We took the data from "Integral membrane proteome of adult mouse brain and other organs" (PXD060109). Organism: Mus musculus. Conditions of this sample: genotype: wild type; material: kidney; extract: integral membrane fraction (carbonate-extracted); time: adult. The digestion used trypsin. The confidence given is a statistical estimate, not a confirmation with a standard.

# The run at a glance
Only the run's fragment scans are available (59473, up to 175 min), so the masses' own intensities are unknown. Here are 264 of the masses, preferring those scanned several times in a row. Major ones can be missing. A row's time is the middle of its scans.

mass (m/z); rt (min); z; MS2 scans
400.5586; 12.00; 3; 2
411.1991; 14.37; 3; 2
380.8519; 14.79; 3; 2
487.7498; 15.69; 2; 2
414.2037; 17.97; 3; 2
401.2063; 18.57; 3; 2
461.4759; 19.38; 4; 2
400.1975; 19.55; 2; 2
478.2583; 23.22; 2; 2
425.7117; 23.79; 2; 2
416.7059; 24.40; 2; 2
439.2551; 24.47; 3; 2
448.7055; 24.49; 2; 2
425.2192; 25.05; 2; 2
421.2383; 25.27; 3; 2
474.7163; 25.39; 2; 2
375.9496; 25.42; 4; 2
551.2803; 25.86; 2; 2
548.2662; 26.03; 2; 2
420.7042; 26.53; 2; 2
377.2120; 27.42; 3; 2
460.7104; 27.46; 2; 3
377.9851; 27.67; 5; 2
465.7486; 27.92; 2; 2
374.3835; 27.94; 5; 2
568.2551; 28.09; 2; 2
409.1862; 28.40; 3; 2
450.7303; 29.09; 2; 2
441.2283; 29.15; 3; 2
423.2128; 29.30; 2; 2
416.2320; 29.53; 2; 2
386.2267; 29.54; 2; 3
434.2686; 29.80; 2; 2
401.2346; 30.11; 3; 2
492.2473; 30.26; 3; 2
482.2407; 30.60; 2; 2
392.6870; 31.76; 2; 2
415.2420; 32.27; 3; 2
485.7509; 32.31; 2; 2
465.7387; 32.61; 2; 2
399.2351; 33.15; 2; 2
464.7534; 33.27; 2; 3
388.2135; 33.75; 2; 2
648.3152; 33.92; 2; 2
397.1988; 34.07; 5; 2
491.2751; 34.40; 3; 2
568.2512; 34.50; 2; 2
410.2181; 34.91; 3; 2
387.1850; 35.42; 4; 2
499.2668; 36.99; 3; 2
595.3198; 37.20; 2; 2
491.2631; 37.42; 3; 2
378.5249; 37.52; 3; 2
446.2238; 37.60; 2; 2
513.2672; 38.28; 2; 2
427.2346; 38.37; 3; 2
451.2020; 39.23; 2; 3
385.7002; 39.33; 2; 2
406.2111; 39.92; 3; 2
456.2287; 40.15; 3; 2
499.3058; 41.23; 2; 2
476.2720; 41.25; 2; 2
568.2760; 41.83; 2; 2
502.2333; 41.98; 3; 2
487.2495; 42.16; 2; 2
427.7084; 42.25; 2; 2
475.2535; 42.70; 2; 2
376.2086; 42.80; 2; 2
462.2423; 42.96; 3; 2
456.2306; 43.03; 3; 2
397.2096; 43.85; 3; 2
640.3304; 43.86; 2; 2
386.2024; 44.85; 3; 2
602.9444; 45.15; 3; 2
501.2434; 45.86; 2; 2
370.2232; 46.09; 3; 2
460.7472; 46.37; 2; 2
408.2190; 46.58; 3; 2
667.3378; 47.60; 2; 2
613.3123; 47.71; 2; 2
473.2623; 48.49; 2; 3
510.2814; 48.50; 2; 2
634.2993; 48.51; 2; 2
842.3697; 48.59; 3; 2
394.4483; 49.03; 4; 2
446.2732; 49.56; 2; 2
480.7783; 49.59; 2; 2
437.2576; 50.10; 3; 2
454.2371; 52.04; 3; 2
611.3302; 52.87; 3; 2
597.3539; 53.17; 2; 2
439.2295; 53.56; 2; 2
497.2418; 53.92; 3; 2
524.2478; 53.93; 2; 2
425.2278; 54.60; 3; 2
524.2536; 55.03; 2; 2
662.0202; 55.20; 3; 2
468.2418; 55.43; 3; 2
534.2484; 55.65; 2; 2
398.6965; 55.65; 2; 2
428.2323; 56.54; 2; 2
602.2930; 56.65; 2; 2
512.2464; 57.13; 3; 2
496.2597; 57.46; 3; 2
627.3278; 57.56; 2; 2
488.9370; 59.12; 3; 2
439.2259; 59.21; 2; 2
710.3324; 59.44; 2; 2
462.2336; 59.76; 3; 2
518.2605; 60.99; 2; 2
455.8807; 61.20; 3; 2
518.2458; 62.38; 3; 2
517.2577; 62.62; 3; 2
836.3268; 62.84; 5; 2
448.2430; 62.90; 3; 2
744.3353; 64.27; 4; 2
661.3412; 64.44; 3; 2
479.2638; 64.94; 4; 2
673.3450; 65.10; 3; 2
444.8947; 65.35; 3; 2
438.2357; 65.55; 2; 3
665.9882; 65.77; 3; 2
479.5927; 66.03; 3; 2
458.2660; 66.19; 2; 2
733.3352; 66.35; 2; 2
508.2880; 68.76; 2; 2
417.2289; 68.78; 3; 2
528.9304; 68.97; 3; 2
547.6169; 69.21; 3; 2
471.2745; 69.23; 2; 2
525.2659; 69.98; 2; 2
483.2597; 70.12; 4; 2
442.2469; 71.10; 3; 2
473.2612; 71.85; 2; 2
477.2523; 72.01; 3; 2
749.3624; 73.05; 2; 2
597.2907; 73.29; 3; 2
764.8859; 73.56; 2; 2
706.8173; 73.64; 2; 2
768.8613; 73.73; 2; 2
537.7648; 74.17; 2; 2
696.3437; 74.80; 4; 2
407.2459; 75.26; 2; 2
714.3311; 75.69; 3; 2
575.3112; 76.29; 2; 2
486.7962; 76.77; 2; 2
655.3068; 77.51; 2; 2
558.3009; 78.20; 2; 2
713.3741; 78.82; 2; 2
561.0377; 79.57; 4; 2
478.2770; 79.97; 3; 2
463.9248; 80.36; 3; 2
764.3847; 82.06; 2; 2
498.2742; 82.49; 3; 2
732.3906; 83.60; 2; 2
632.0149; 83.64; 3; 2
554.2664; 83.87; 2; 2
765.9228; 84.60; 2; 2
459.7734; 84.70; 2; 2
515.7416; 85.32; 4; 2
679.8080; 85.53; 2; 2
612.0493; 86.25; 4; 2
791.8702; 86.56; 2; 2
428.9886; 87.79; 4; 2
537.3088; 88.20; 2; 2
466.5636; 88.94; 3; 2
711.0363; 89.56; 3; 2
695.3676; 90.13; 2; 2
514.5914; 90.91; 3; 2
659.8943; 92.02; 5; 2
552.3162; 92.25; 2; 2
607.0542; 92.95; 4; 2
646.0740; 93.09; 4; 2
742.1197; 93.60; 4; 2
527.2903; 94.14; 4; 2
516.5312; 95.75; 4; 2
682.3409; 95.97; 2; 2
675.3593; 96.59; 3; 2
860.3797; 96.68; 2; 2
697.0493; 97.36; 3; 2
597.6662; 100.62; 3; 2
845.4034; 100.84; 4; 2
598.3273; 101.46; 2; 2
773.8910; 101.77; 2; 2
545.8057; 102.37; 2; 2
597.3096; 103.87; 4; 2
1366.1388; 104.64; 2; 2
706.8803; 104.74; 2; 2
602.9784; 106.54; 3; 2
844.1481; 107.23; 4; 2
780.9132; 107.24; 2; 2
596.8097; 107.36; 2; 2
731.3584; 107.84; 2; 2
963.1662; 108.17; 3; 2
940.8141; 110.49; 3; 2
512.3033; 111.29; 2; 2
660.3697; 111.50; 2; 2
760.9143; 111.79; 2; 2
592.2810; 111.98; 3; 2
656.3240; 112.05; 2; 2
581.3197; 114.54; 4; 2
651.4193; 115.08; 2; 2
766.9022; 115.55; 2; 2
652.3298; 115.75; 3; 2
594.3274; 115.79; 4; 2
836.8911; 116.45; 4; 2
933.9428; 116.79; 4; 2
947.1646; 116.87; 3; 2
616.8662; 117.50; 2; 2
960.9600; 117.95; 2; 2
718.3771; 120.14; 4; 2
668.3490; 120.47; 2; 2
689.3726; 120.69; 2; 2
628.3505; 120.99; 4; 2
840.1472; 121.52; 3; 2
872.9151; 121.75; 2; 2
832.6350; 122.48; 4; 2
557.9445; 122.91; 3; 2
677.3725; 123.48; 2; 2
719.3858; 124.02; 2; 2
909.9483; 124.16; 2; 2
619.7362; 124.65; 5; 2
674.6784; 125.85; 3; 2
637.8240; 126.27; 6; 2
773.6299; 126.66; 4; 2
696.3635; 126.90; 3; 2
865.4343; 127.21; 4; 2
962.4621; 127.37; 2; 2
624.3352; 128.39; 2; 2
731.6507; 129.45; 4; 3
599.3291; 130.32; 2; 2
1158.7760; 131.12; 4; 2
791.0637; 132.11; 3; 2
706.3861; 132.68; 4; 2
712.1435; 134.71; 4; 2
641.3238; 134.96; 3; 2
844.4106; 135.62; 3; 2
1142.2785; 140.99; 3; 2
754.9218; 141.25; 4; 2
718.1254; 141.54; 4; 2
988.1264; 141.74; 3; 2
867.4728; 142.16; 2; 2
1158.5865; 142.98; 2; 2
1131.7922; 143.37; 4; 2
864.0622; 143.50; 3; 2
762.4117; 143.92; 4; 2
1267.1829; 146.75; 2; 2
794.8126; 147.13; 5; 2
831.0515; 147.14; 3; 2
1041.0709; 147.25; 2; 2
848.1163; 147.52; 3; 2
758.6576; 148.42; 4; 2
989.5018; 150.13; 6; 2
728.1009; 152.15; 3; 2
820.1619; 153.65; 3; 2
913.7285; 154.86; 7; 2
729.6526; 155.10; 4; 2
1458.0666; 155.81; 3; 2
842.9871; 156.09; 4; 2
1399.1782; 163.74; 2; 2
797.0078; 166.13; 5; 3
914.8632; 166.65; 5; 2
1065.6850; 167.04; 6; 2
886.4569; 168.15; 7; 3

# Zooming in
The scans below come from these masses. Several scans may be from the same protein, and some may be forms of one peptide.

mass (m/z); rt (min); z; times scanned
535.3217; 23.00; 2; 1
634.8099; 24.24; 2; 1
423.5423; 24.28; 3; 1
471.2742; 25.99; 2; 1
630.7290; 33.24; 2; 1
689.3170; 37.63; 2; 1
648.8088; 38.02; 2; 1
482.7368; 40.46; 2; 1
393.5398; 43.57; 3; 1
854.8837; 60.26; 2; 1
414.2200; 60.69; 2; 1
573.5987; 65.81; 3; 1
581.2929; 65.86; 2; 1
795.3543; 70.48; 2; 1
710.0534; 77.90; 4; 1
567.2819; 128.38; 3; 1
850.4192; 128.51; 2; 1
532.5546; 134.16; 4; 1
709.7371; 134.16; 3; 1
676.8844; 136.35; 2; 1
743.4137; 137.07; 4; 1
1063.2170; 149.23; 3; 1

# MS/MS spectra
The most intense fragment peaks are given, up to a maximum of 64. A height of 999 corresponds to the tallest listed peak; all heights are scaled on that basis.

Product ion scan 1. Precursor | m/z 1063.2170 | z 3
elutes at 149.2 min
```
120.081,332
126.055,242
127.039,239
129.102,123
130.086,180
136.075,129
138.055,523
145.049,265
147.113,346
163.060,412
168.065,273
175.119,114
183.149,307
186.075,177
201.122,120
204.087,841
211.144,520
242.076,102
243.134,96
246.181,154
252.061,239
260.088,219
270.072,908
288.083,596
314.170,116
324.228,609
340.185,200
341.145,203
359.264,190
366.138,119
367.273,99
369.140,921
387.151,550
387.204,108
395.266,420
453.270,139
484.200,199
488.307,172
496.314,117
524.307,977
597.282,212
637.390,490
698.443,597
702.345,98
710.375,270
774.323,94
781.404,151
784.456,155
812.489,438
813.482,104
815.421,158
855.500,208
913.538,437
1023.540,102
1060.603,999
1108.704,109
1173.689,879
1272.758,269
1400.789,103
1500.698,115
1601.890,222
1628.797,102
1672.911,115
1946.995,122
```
Best match: (+27.99)-DGSVPLLAEIFAGGC(+57.02)AGGSQVIFTNPLEIVK
Match probability: 80%
Fragment annotation: 1060.603 (y9), 524.307 (internal-PLLAE), 369.140 (b4-18), 270.072 (b3-18), 1173.689 (y10), 324.228 (internal-PLL), 698.443 (y6), 288.083 (b3), 387.151 (b4), 211.144 (internal-PL), 637.390 (internal-PLLAEI), 812.489 (y7), 913.538 (y8), 395.266 (internal-PLLA), 147.113 (y1), 120.081 (imm F), 183.149 (internal-PL-28), 710.375 (b7), 1272.758 (y11), 1601.890 (y15), 260.088 (a3), 597.282 (b6), 340.185 (internal-PLE), 484.200 (b5), 359.264 (y3), 130.086 (y1-17), 488.307 (y4), 246.181 (y2), 781.404 (b8), 453.270 (internal-PLEI), 129.102 (y1-18), 1946.995 (y19), 314.170 (internal-LAE), 1672.911 (y16), 1023.540 (b10), 243.134 (internal-EI)

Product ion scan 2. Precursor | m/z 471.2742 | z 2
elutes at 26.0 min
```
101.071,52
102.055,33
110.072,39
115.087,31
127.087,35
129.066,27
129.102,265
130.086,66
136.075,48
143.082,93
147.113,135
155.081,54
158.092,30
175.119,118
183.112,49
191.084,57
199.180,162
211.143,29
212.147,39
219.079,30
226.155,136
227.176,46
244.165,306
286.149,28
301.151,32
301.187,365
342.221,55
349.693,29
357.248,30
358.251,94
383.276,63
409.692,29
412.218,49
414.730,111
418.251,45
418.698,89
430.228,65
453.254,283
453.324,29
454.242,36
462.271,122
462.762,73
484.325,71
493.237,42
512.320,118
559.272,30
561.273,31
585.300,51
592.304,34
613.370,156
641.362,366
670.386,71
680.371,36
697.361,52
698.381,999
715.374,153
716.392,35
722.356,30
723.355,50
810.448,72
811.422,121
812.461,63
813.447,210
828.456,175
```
Best match: ILREEGPK
Match probability: 99%
Fragment annotation: 698.381 (b6), 641.362 (b5), 301.187 (y3), 244.165 (y2), 129.102 (y1-18), 828.456 (y7), 199.180 (a2), 613.370 (a5), 715.374 (y6), 226.155 (y2-18), 147.113 (y1), 462.271 (precursor-18^2), 811.422 (y7-17), 512.320 (b4), 414.730 (y7^2), 462.762 (precursor-17^2), 810.448 (y7-18), 484.325 (a4), 670.386 (a6), 130.086 (y1-17), 430.228 (y4), 383.276 (b3), 155.081 (internal-GP), 697.361 (y6-18), 412.218 (y4-18), 227.176 (b2), 680.371 (b6-18), 127.087 (internal-GP-28), 102.055 (imm E), 559.272 (y5), 349.693 (b6^2), 286.149 (internal-RE)

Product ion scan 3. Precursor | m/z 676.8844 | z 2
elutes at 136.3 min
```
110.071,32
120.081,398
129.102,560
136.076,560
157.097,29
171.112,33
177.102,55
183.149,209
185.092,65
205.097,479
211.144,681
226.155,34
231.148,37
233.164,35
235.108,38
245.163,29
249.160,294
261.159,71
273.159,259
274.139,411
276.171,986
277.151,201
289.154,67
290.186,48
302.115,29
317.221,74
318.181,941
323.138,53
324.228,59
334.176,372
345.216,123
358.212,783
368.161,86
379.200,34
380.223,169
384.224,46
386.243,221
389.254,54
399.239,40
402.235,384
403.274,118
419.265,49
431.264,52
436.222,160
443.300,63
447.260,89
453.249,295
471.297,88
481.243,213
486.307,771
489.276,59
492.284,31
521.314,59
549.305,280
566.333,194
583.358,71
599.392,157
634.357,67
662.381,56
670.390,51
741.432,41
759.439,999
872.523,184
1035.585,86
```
Best match: FGLYLPLFKPSA
Match probability: 99%
Fragment annotation: 759.439 (y7), 276.171 (internal-FK), 318.181 (b3), 358.212 (internal-PLF), 486.307 (internal-PLFK), 211.144 (internal-LP), 136.076 (imm Y), 205.097 (b2), 274.139 (y3), 120.081 (imm F), 402.235 (y4), 334.176 (internal-GLY), 453.249 (a4), 549.305 (y5), 481.243 (b4), 183.149 (internal-LP-28), 872.523 (y8), 380.223 (y7^2), 447.260 (internal-GLYL), 471.297 (internal-LPLF), 1035.585 (y9), 261.159 (internal-LF), 583.358 (internal-PLFKP), 185.092 (internal-PS), 324.228 (internal-LPL), 662.381 (y6), 177.102 (a2), 389.254 (internal-LFK), 670.390 (internal-PLFKPS), 290.186 (a3), 384.224 (y4-18), 741.432 (y7-18), 233.164 (internal-LF-28), 226.155 (internal-KP), 171.112 (internal-GL), 157.097 (internal-PS-28)

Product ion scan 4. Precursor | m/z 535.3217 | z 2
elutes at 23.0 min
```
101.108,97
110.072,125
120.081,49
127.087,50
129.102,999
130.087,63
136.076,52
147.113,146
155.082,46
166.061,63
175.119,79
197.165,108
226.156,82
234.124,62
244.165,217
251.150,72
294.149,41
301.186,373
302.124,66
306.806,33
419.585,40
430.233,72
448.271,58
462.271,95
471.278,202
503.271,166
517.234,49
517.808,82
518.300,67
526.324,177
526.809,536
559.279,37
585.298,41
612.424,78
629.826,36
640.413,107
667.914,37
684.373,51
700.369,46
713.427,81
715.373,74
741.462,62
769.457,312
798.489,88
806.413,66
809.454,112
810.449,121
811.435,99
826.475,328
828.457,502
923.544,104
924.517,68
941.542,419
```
Relative to scan 2, the neutral mass is about 128.09 Da heavier. Shared peaks include scan 2's y1, y2, y3, y4, y5, y6 and y7. Moved by the same mass: scan 2's b4 to 640.413 (b5 here), b5 to 769.457 (b6 here), b6 to 826.475 (b7 here).
Best match: KILREEGPK
Match probability: 99%
Fragment annotation: 129.102 (y1-18), 526.809 (precursor-17^2), 828.457 (y7), 941.542 (y8), 301.186 (y3), 826.475 (b7), 769.457 (b6), 244.165 (y2), 471.278 (y8^2), 526.324 (precursor-18^2), 147.113 (y1), 810.449 (y7-18), 809.454 (b7-17), 640.413 (b5), 923.544 (b8), 811.435 (y7-17), 101.108 (a1), 462.271 (b8^2), 798.489 (a7), 226.156 (y2-18), 612.424 (a5), 715.373 (y6), 430.233 (y4), 924.517 (y8-17), 130.087 (y1-17), 741.462 (a6), 127.087 (internal-GP-28), 155.082 (internal-GP), 559.279 (y5)

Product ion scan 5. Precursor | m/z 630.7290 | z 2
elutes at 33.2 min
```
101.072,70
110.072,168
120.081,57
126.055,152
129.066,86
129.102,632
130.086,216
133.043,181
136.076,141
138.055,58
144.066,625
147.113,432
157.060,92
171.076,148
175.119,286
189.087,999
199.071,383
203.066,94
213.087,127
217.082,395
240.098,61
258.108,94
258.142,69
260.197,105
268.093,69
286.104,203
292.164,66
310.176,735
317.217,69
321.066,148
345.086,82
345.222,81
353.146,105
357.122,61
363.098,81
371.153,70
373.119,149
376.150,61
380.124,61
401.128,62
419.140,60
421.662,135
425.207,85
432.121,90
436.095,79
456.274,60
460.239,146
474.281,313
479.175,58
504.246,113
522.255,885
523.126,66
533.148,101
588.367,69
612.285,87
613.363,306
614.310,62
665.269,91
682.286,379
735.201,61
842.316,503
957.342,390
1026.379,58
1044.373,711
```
Best match: DTSDC(+57.02)C(+57.02)PDYK
Match probability: 99%
Fragment annotation: 189.087 (a2), 522.255 (y4), 310.176 (y2), 1044.373 (y8), 129.102 (y1-18), 842.316 (y6), 147.113 (y1), 217.082 (b2), 957.342 (y7), 199.071 (b2-18), 682.286 (y5), 130.086 (y1-17), 286.104 (b3-18), 133.043 (imm C(cam)), 373.119 (internal-C(+57.02)PD), 321.066 (internal-C(+57.02)C(+57.02)), 136.076 (imm Y), 421.662 (y6^2), 213.087 (internal-PD), 504.246 (y4-18), 533.148 (internal-DC(+57.02)C(+57.02)P), 203.066 (internal-SD), 425.207 (y3), 345.086 (internal-SDC(+57.02)-18), 363.098 (internal-SDC(+57.02)), 436.095 (internal-DC(+57.02)C(+57.02)), 523.126 (internal-SDC(+57.02)C(+57.02)), 292.164 (y2-18), 401.128 (b4-18), 376.150 (internal-PDY), 419.140 (b4), 479.175 (y7^2)

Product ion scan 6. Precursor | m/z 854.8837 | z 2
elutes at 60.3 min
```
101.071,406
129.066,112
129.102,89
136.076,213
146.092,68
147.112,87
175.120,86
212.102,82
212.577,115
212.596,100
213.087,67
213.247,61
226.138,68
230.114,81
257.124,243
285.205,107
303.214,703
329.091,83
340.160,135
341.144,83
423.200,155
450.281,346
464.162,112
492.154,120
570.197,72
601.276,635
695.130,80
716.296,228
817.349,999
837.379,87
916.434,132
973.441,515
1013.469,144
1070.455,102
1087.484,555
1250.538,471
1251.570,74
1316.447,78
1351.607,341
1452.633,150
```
Best match: AGQTTYNGVTDC(+47.98)FRK
Match probability: 90%
Fragment annotation: 817.349 (y6), 303.214 (y2), 601.276 (y4), 1087.484 (y9), 973.441 (y8), 1250.538 (y10), 101.071 (a2), 450.281 (y3), 1351.607 (y11), 257.124 (b3), 716.296 (y5), 136.076 (imm Y), 1452.633 (y12), 340.160 (b4-18), 129.066 (b2), 285.205 (y2-18), 1070.455 (y9-17), 129.102 (y1-18), 147.112 (y1), 341.144 (b4-17), 212.102 (internal-QT-18), 230.114 (internal-QT), 570.197 (internal-DC(+47.98)FR)

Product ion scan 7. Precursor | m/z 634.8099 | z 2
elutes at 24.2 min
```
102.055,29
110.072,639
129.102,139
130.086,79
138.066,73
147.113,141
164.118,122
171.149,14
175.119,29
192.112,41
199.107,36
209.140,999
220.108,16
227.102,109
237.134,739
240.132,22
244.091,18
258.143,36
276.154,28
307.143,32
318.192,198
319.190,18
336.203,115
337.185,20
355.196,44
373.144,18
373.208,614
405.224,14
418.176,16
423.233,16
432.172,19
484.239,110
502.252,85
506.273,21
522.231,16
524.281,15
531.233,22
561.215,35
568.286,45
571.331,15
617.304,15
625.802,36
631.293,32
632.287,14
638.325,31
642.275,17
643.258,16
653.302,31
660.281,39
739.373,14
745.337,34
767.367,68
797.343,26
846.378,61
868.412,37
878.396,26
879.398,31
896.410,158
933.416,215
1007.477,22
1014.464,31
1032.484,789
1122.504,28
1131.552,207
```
Best match: HVVSTNEEPEK
Match probability: 99%
Fragment annotation: 209.140 (a2), 1032.484 (y9), 237.134 (b2), 110.072 (imm H), 373.208 (y3), 933.416 (y8), 1131.552 (y10), 318.192 (b3-18), 896.410 (b8), 147.113 (y1), 129.102 (y1-18), 336.203 (b3), 484.239 (y4-18), 227.102 (internal-EP), 502.252 (y4), 130.086 (y1-17), 767.367 (b7), 846.378 (y7), 355.196 (y3-18), 868.412 (a8), 258.143 (y2-18), 625.802 (precursor-18^2), 199.107 (internal-EP-28), 745.337 (y6), 307.143 (y5-18^2), 631.293 (y5), 1014.464 (y9-18), 638.325 (b6), 102.055 (imm E), 276.154 (y2), 1122.504 (b10), 878.396 (b8-18), 506.273 (b5-18), 432.172 (internal-STNE), 244.091 (internal-NE), 423.233 (b4), 524.281 (b5), 739.373 (a7), 405.224 (b4-18)

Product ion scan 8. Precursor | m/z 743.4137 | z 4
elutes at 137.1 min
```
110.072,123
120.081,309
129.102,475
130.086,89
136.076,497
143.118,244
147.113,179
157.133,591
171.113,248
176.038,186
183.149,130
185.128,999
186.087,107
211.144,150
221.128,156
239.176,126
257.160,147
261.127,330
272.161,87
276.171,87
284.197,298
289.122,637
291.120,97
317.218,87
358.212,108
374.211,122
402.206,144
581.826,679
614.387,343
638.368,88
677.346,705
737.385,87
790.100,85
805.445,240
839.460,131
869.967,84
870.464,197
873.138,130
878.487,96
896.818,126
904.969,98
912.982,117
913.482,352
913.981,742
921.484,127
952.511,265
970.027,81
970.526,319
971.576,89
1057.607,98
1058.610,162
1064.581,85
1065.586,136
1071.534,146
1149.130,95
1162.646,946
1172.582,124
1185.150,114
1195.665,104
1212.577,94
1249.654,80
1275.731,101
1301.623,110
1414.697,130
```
Best match: LAVATFAGIENKFGLYLPLFKPSASTSK
Match probability: 90%
Fragment annotation: 185.128 (b2), 1162.646 (y11), 677.346 (y7), 581.826 (y11^2), 157.133 (a2), 136.076 (imm Y), 129.102 (y1-18), 120.081 (imm F), 284.197 (b3), 952.511 (y9), 171.113 (internal-AV), 143.118 (internal-AV-28), 805.445 (y8), 147.113 (y1), 211.144 (internal-LP), 1065.586 (y10), 839.460 (b16-18^2), 183.149 (internal-LP-28), 358.212 (internal-PLF), 1275.731 (y12), 878.487 (y16^2), 1149.130 (y21^2), 130.086 (y1-17), 638.368 (y12^2), 276.171 (internal-KF), 272.161 (internal-VAT), 790.100 (y22^3), 869.967 (y16-17^2)

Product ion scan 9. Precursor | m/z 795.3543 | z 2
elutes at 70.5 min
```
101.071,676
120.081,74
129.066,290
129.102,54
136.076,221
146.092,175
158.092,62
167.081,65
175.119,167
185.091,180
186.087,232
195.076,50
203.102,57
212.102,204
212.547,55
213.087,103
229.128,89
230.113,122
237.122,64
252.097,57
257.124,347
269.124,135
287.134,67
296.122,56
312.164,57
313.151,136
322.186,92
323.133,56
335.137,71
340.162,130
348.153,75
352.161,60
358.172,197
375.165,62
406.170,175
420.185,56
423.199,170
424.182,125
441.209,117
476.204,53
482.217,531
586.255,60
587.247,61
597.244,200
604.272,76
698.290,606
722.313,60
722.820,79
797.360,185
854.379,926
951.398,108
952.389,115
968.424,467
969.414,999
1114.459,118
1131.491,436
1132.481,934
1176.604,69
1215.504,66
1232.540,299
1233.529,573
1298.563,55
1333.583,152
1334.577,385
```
Relative to scan 6, this peptide measures about 119.06 Da lighter. Shared peaks include that scan's b2 and b3. Moved by the same mass: that scan's y4 to 482.217 (y3 here), y5 to 597.244 (y4 here), y6 to 698.290 (y5 here), y8 to 854.379 (y7 here), y9 to 968.424 (y8 here).
Best match: AGQTTYNGVTDC(+57.02)FR
Match probability: 99%
Fragment annotation: 854.379 (y7), 101.071 (a2), 698.290 (y5), 482.217 (y3), 968.424 (y8), 1131.491 (y9), 257.124 (b3), 1232.540 (y10), 129.066 (b2), 186.087 (internal-GQ), 136.076 (imm Y), 212.102 (internal-QT-18), 597.244 (y4), 358.172 (b4), 797.360 (y6), 185.091 (internal-TT-18), 175.119 (y1), 1333.583 (y11), 269.124 (internal-GQT-18), 340.162 (b4-18), 230.113 (internal-QT), 1114.459 (y9-17), 441.209 (b5-18), 951.398 (y8-17), 322.186 (y2), 229.128 (a3), 722.820 (y12-18^2 isotope), 604.272 (b6-18), 120.081 (imm F), 335.137 (internal-YNG), 287.134 (internal-GQT), 1215.504 (y10-17), 158.092 (y1-17), 722.313 (y12-18^2), 203.102 (internal-TT), 476.204 (y8-17^2)

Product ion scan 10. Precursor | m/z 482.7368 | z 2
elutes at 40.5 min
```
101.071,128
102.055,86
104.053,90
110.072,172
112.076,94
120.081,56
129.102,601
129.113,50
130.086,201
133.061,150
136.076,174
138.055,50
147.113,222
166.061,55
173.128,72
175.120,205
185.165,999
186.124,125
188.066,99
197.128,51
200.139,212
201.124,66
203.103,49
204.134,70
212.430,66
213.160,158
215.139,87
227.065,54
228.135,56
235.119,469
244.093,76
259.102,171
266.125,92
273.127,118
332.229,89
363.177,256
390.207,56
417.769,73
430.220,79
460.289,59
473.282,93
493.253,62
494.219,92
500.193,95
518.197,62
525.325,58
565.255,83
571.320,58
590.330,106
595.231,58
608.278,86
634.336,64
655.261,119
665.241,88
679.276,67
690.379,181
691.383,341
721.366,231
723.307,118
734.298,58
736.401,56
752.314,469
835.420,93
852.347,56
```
Best match: no reliable match

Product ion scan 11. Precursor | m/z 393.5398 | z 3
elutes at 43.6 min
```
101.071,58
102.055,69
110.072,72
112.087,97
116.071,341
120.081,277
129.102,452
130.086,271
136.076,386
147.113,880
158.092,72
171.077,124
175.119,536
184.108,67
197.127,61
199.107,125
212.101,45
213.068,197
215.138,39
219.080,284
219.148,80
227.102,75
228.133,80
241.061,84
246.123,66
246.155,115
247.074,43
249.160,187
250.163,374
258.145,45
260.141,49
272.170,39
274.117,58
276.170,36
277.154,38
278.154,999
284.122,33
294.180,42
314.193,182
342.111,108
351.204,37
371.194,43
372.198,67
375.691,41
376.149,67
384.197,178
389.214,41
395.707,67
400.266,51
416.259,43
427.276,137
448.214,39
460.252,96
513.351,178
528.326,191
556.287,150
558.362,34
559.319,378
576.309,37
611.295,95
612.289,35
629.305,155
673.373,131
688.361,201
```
Best match: QELEEFKQK
Match probability: 35%
Fragment annotation: 147.113 (y1), 129.102 (y1-18), 120.081 (imm F), 130.086 (y1-17), 102.055 (imm E), 395.707 (y6-18^2), 101.071 (a1), 258.145 (y2-17), 371.194 (b3)

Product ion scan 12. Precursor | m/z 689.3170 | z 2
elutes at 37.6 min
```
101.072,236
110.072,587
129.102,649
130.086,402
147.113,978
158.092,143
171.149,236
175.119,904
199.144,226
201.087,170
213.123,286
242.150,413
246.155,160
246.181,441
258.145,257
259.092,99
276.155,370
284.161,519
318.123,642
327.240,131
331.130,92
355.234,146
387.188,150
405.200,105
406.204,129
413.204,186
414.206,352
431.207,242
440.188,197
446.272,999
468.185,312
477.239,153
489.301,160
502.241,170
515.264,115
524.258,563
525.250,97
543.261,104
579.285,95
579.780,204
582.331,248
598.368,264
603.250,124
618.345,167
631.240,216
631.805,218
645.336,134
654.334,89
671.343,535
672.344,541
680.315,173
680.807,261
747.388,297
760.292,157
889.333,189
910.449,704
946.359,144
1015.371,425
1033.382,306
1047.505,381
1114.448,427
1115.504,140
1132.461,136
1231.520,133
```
Best match: DSQHYEEGSVVK
Match probability: 99%
Fragment annotation: 147.113 (y1), 910.449 (y8), 129.102 (y1-18), 110.072 (imm H), 524.258 (y9^2), 246.181 (y2), 1114.448 (b10-18), 1015.371 (b9-18), 130.086 (y1-17), 1047.505 (y9), 468.185 (b4), 1033.382 (b9), 747.388 (y7), 680.807 (precursor-17^2), 101.072 (imm Q), 171.149 (internal-VV-28), 199.144 (internal-VV), 631.805 (y11^2), 631.240 (b5), 579.780 (y10-17^2), 440.188 (a4), 889.333 (b7), 680.315 (precursor-18^2), 618.345 (y6), 489.301 (y5), 760.292 (b6), 946.359 (b8), 1132.461 (b10), 1231.520 (b11), 327.240 (y3-18), 603.250 (a5), 259.092 (internal-EE), 579.285 (y10-18^2), 331.130 (b3)

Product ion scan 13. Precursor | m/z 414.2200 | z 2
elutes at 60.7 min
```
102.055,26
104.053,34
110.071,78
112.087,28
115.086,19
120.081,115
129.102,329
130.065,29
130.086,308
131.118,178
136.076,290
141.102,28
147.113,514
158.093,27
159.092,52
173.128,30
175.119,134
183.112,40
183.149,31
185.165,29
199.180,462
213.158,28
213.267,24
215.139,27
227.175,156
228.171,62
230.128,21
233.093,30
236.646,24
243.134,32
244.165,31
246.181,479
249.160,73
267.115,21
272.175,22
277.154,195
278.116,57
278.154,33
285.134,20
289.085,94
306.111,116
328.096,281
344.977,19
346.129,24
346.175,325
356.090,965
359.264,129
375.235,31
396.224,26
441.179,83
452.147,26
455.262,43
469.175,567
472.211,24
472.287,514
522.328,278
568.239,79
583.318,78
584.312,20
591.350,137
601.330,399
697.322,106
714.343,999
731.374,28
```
Best match: unassigned

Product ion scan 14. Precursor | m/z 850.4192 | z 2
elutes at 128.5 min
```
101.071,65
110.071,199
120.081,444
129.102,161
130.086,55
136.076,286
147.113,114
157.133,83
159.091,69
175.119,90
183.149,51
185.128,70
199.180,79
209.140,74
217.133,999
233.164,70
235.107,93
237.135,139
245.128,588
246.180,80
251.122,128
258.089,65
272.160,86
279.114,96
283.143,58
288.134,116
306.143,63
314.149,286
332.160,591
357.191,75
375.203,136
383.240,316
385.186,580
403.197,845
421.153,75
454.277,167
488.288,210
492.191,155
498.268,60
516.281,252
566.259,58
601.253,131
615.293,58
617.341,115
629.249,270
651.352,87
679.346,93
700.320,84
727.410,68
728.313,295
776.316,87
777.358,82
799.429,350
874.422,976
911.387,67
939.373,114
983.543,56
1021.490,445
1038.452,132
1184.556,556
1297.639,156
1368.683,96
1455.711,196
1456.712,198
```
Best match: PFSAIYFPC(+57.02)YAHVK
Match probability: 99%
Fragment annotation: 217.133 (a2), 874.422 (y7), 403.197 (b4), 332.160 (b3), 245.128 (b2), 385.186 (b4-18), 1184.556 (y9), 1021.490 (y8), 120.081 (imm F), 383.240 (y3), 728.313 (internal-PC(+57.02)YAHV), 136.076 (imm Y), 314.149 (b3-18), 629.249 (internal-PC(+57.02)YAH), 516.281 (b5), 488.288 (a5), 110.071 (imm H), 1456.712 (y12 isotope), 1455.711 (y12), 454.277 (y4), 129.102 (y1-18), 1297.639 (y10), 492.191 (internal-PC(+57.02)YA), 237.135 (internal-HV), 375.203 (a4), 288.134 (internal-FSA-18), 617.341 (y5), 147.113 (y1), 1368.683 (y11), 235.107 (internal-FS), 679.346 (b6), 651.352 (a6), 272.160 (internal-SAI), 157.133 (internal-AI-28), 246.180 (y2), 421.153 (internal-PC(+57.02)Y), 209.140 (internal-HV-28), 185.128 (internal-AI), 258.089 (internal-PC(+57.02)), 306.143 (internal-FSA), 498.268 (b5-18), 130.086 (y1-17)

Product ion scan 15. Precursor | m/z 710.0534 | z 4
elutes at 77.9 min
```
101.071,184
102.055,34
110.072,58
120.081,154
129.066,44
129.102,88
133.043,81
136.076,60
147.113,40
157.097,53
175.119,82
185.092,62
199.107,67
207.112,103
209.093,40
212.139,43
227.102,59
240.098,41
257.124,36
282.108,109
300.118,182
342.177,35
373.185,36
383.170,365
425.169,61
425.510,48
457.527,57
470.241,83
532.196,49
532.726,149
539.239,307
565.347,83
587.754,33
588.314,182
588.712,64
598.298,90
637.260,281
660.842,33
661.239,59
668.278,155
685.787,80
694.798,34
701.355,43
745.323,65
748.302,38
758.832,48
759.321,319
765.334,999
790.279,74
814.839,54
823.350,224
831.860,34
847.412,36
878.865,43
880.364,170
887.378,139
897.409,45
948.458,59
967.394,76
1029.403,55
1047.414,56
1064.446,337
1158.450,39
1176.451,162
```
Best match: SFC(+57.02)HEEKEEPPFQQPSDPEGC(+57.02)FR
Match probability: 99%
Fragment annotation: 765.334 (y6), 383.170 (y6^2), 1064.446 (y9), 759.321 (b12^2), 539.239 (y4), 637.260 (b10^2), 823.350 (b13^2), 101.071 (imm Q), 300.118 (internal-PSD), 880.364 (y7), 1176.451 (b9), 668.278 (y5), 120.081 (imm F), 532.726 (y9^2), 887.378 (b14^2), 282.108 (internal-PSD-18), 207.112 (a2), 598.298 (internal-PPFQQ), 470.241 (internal-PPFQ), 175.119 (y1), 133.043 (imm C(cam)), 685.787 (b11^2), 967.394 (y8), 790.279 (b6), 199.107 (internal-EP-28), 185.092 (internal-PS), 661.239 (b5), 227.102 (internal-EP), 110.072 (imm H), 457.527 (b11^3), 1047.414 (b8), 1029.403 (b8-18), 814.839 (b13-17^2), 157.097 (internal-PS-28), 532.196 (b4), 878.865 (b14-17^2), 209.093 (internal-EP-18), 1158.450 (b9-18), 748.302 (y6-17), 257.124 (internal-QQ), 373.185 (internal-PFQ), 102.055 (imm E), 587.754 (y10-18^2)

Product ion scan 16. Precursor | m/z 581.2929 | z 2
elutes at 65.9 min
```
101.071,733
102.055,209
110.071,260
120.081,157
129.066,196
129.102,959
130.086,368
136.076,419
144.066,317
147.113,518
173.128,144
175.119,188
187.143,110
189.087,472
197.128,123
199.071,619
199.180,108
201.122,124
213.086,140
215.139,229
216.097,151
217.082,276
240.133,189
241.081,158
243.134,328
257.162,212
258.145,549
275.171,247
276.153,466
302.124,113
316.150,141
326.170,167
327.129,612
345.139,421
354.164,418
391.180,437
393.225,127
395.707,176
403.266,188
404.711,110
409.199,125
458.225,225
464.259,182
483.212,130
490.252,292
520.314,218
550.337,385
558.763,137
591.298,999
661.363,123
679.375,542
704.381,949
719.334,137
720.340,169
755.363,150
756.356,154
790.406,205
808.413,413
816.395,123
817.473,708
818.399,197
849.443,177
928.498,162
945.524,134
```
Best match: (-17.03)-QELEEFKQK
Match probability: 99%
Fragment annotation: 129.102 (y1-18), 101.071 (imm Q), 258.145 (y2-17), 679.375 (y5), 147.113 (y1), 354.164 (b3), 808.413 (y6), 550.337 (y4), 130.086 (y1-17), 275.171 (y2), 257.162 (y2-18), 102.055 (imm E), 790.406 (y6-18), 403.266 (y3), 395.707 (y6-18^2), 326.170 (a3), 241.081 (b2), 120.081 (imm F), 213.086 (a2), 483.212 (b4), 661.363 (y5-18), 404.711 (y6^2)

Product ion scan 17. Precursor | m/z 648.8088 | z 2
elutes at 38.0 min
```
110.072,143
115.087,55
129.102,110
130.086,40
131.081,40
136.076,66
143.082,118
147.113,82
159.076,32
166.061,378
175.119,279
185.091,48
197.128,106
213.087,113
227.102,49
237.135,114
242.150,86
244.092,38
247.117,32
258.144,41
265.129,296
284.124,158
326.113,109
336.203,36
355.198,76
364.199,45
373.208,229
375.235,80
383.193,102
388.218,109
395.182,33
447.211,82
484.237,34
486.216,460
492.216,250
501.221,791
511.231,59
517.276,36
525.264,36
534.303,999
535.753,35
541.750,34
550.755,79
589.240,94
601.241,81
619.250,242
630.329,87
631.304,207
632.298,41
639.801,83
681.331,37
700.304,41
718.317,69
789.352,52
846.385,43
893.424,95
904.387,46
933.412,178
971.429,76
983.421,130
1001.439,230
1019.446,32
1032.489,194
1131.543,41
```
Compared with scan 7, the neutral mass is about 28.00 Da heavier. Shared peaks include that scan's y1, y3, y5, y7, y8, y9 and y10. Moved by the same mass: that scan's b2 to 265.129, b3 to 364.199.
Best match: (+27.99)-HVVSTNEEPEK
Match probability: 90%
Fragment annotation: 166.061 (b1), 265.129 (b2), 373.208 (y3), 631.304 (y5), 1032.489 (y9), 933.412 (y8), 110.072 (imm H), 237.135 (a2), 129.102 (y1-18), 639.801 (precursor-18^2), 147.113 (y1), 355.198 (y3-18), 511.231 (b9^2), 364.199 (b3), 846.385 (y7), 258.144 (y2-18), 1131.543 (y10), 130.086 (y1-17), 336.203 (a3), 484.237 (y4-18), 247.117 (b2-18)

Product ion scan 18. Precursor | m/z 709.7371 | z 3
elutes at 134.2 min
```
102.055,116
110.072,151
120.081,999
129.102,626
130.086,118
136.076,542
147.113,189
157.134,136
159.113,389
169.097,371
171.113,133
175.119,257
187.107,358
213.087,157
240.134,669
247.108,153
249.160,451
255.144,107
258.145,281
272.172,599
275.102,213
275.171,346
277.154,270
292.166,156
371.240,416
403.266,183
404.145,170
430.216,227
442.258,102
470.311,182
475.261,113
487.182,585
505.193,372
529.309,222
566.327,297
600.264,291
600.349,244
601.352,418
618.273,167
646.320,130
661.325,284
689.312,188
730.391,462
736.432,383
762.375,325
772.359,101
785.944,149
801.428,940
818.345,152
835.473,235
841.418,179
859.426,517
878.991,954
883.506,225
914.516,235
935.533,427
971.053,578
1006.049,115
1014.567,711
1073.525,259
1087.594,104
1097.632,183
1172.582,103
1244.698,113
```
Best match: VSALSVVRDLGFFGIYKGAK
Match probability: 99%
Fragment annotation: 120.081 (imm F), 878.991 (y16^2), 1014.567 (y19^2), 240.134 (b3-18), 129.102 (y1-18), 971.053 (y18^2), 136.076 (imm Y), 249.160 (internal-IY-28), 935.533 (y17^2), 159.113 (a2), 736.432 (y7), 169.097 (b2-18), 187.107 (b2), 275.171 (y3), 566.327 (y5), 258.145 (b3), 277.154 (internal-IY), 835.473 (y15^2), 883.506 (y8), 147.113 (y1), 1097.632 (b11), 403.266 (y4), 292.166 (internal-YK), 785.944 (y14^2), 171.113 (internal-LG), 130.086 (y1-17), 1006.049 (y19-17^2), 1244.698 (b12), 1087.594 (y10), 442.258 (y8^2)

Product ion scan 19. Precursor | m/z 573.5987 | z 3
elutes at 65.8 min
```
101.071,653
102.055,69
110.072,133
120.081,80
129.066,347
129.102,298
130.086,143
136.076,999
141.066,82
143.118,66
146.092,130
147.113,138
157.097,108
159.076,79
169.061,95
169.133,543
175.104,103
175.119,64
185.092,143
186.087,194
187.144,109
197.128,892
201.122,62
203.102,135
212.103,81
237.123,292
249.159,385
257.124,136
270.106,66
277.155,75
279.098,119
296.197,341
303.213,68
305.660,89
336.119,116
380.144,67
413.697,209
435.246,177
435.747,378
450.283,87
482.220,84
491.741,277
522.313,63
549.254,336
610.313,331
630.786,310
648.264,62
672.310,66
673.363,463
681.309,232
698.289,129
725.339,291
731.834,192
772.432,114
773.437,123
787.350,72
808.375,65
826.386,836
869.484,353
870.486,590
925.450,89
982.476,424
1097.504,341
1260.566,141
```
Against scan 6, this peptide measures about 10.02 Da heavier. Recurring here: that scan's b2, b3, y1, y2 and y3. Moved by the same mass: that scan's y9 to 1097.504, y10 to 1260.566.
Best match: AGQTTYN(+0.98)GVTDC(+57.02)FRK
Match probability: 99%
Fragment annotation: 136.076 (imm Y), 826.386 (y6), 101.071 (a2), 982.476 (y8), 129.066 (b2), 1097.504 (y9), 549.254 (y9^2), 610.313 (y4), 630.786 (y10^2), 129.102 (y1-18), 725.339 (y5), 491.741 (y8^2), 681.309 (y11^2), 413.697 (y6^2), 186.087 (internal-GQ), 731.834 (y12^2), 185.092 (internal-TT-18), 130.086 (y1-17), 1260.566 (y10), 147.113 (y1), 257.124 (b3), 203.102 (internal-TT), 279.098 (internal-YN(+0.98)), 336.119 (internal-YN(+0.98)G), 157.097 (internal-GV), 925.450 (y7), 305.660 (y4^2), 450.283 (y3), 120.081 (imm F), 787.350 (y13-17^2), 303.213 (y2), 380.144 (internal-TYN(+0.98)), 672.310 (y11-18^2), 808.375 (y6-18), 201.122 (internal-VT)

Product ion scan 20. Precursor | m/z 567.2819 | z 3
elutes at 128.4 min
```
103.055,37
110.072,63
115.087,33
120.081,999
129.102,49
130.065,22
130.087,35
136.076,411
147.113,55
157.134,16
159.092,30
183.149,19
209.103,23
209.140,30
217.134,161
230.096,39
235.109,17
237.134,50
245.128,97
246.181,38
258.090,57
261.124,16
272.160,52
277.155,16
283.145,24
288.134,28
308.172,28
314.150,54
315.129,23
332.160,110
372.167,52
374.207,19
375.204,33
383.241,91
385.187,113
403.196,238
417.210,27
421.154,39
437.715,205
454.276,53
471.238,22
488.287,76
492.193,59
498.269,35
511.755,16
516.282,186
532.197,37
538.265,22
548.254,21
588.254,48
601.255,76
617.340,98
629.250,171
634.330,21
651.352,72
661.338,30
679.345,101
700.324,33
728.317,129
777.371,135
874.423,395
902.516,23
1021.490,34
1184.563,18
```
The same neutral mass as scan 14, in a different charge state and at about the same time. The peaks in common include that scan's y1, y2, y3, y4, y5, y7, y8 and y9.
Best match: PFSAIYFPC(+57.02)YAHVK
Match probability: 99%
Fragment annotation: 120.081 (imm F), 136.076 (imm Y), 874.423 (y7), 403.196 (b4), 437.715 (y7^2), 516.282 (b5), 629.250 (internal-PC(+57.02)YAH), 217.134 (a2), 777.371 (y6), 728.317 (internal-PC(+57.02)YAHV), 385.187 (b4-18), 332.160 (b3), 679.345 (b6), 617.340 (y5), 245.128 (b2), 383.241 (y3), 488.287 (a5), 651.352 (a6), 110.072 (imm H), 492.193 (internal-PC(+57.02)YA), 258.090 (internal-PC(+57.02)), 147.113 (y1), 314.150 (b3-18), 454.276 (y4), 272.160 (internal-SAI), 372.167 (internal-YAH), 237.134 (internal-HV), 129.102 (y1-18), 421.154 (internal-PC(+57.02)Y), 230.096 (internal-PC(+57.02)-28), 246.181 (y2), 532.197 (internal-C(+57.02)YAH), 130.087 (y1-17), 498.269 (b5-18), 1021.490 (y8), 375.204 (a4), 661.338 (b6-18), 209.140 (internal-HV-28), 308.172 (internal-AHV), 209.103 (internal-AH), 471.238 (internal-YAHV), 1184.563 (y9), 235.109 (internal-FS), 277.155 (internal-IY)

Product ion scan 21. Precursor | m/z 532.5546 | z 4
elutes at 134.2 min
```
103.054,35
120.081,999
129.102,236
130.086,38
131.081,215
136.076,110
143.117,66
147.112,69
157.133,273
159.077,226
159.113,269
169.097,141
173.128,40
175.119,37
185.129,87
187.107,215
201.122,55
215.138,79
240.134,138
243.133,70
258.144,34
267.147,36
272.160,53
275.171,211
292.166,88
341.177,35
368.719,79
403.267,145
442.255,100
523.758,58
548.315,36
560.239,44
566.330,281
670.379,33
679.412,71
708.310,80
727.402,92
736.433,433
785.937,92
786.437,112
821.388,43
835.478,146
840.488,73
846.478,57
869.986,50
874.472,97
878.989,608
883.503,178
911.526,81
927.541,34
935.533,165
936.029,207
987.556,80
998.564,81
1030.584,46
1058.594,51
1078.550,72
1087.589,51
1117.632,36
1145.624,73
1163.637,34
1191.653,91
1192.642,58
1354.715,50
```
Same neutral mass as scan 18, at another charge and at about the same time. Recurring here: scan 18's y7, y8, y8^2, y10, y14^2, y15^2, y16^2 and y17^2.
Best match: VSALSVVRDLGFFGIYKGAK
Match probability: 99%
Fragment annotation: 120.081 (imm F), 878.989 (y16^2), 736.433 (y7), 566.330 (y5), 157.133 (internal-AL-28), 159.113 (a2), 129.102 (y1-18), 159.077 (internal-SA), 187.107 (b2), 131.081 (internal-SA-28), 275.171 (y3), 936.029 (y17^2 isotope), 883.503 (y8), 935.533 (y17^2), 835.478 (y15^2), 403.267 (y4), 169.097 (b2-18), 240.134 (b3-18), 786.437 (y14^2 isotope), 136.076 (imm Y), 442.255 (y8^2), 727.402 (y13-18^2), 785.937 (y14^2), 292.166 (internal-YK), 185.129 (internal-AL), 368.719 (y7^2), 679.412 (y6), 147.112 (y1), 201.122 (y2-17), 272.160 (internal-SAL), 1087.589 (y10), 869.986 (y16-18^2), 130.086 (y1-17), 258.144 (b3)

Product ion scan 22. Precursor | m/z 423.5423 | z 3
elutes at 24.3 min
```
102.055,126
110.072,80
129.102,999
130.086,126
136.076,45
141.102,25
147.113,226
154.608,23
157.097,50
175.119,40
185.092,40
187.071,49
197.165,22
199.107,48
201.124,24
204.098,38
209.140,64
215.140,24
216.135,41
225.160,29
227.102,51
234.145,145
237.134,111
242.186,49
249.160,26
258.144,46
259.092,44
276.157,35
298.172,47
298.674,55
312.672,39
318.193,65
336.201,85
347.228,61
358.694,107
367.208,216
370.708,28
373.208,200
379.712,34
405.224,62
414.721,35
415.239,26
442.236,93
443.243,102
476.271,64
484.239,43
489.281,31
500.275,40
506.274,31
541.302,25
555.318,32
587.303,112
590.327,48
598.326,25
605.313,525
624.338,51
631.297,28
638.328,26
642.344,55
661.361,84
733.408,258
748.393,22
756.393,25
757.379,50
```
The same neutral mass as scan 7, at another charge and at about the same time. The peaks in common include scan 7's b2, b3, b6, y1, y2, y3 and y5.
Best match: HVVSTNEEPEK
Match probability: 99%
Fragment annotation: 129.102 (y1-18), 147.113 (y1), 373.208 (y3), 102.055 (imm E), 130.086 (y1-17), 237.134 (b2), 336.201 (b3), 110.072 (imm H), 318.193 (b3-18), 209.140 (a2), 405.224 (b4-18), 258.144 (y2-18), 484.239 (y4-18), 276.157 (y2), 506.274 (b5-18), 631.297 (y5), 638.328 (b6)

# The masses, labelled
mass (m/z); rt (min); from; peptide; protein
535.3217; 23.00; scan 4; KILREEGPK; Slc25a13
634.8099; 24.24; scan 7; HVVSTNEEPEK; Tinag
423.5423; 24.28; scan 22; HVVSTNEEPEK; Tinag
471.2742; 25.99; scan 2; ILREEGPK; Slc25a13
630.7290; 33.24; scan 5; DTSDC(+57.02)C(+57.02)PDYK; Tinag
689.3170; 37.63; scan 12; DSQHYEEGSVVK; Tinag
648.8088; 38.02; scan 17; (+27.99)-HVVSTNEEPEK; Tinag
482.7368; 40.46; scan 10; unassigned; -
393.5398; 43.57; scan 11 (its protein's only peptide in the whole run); QELEEFKQK (only a guess); Pet100, if the peptide is right (rests on one peptide)
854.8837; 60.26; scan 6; AGQTTYNGVTDC(+47.98)FRK; Slc25a13
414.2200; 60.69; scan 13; unassigned; -
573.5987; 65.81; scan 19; AGQTTYN(+0.98)GVTDC(+57.02)FRK; Slc25a13
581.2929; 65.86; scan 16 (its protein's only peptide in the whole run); (-17.03)-QELEEFKQK; Pet100 (rests on one peptide)
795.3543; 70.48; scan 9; AGQTTYNGVTDC(+57.02)FR; Slc25a13
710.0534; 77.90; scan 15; SFC(+57.02)HEEKEEPPFQQPSDPEGC(+57.02)FR; Tinag
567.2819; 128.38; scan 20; PFSAIYFPC(+57.02)YAHVK; Slc25a13
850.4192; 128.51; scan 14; PFSAIYFPC(+57.02)YAHVK; Slc25a13
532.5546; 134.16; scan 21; VSALSVVRDLGFFGIYKGAK; Slc25a13
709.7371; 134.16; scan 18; VSALSVVRDLGFFGIYKGAK; Slc25a13
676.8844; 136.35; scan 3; FGLYLPLFKPSA; Slc25a13
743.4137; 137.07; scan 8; LAVATFAGIENKFGLYLPLFKPSASTSK; Slc25a13
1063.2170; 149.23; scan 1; (+27.99)-DGSVPLLAEIFAGGC(+57.02)AGGSQVIFTNPLEIVK (uncertain); Slc25a13, if the peptide is right

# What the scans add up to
- Scans 2, 3, 4, 6, 8, 9, 14, 18, 19, 20 and 21: 8 peptides of Electrogenic aspartate/glutamate antiporter SLC25A13, mitochondrial (Slc25a13, Q9QXX4). These scans cover residues 469-488, 496-509, 555-577 and 643-670 of its 676 residues. Scan 1 may belong here too.
- Scans 5, 7, 12, 15, 17 and 22: 4 peptides of Tubulointerstitial nephritis antigen-like (Tinag, Q9WUR0). These scans cover residues 89-133 and 393-403 of its 475 residues.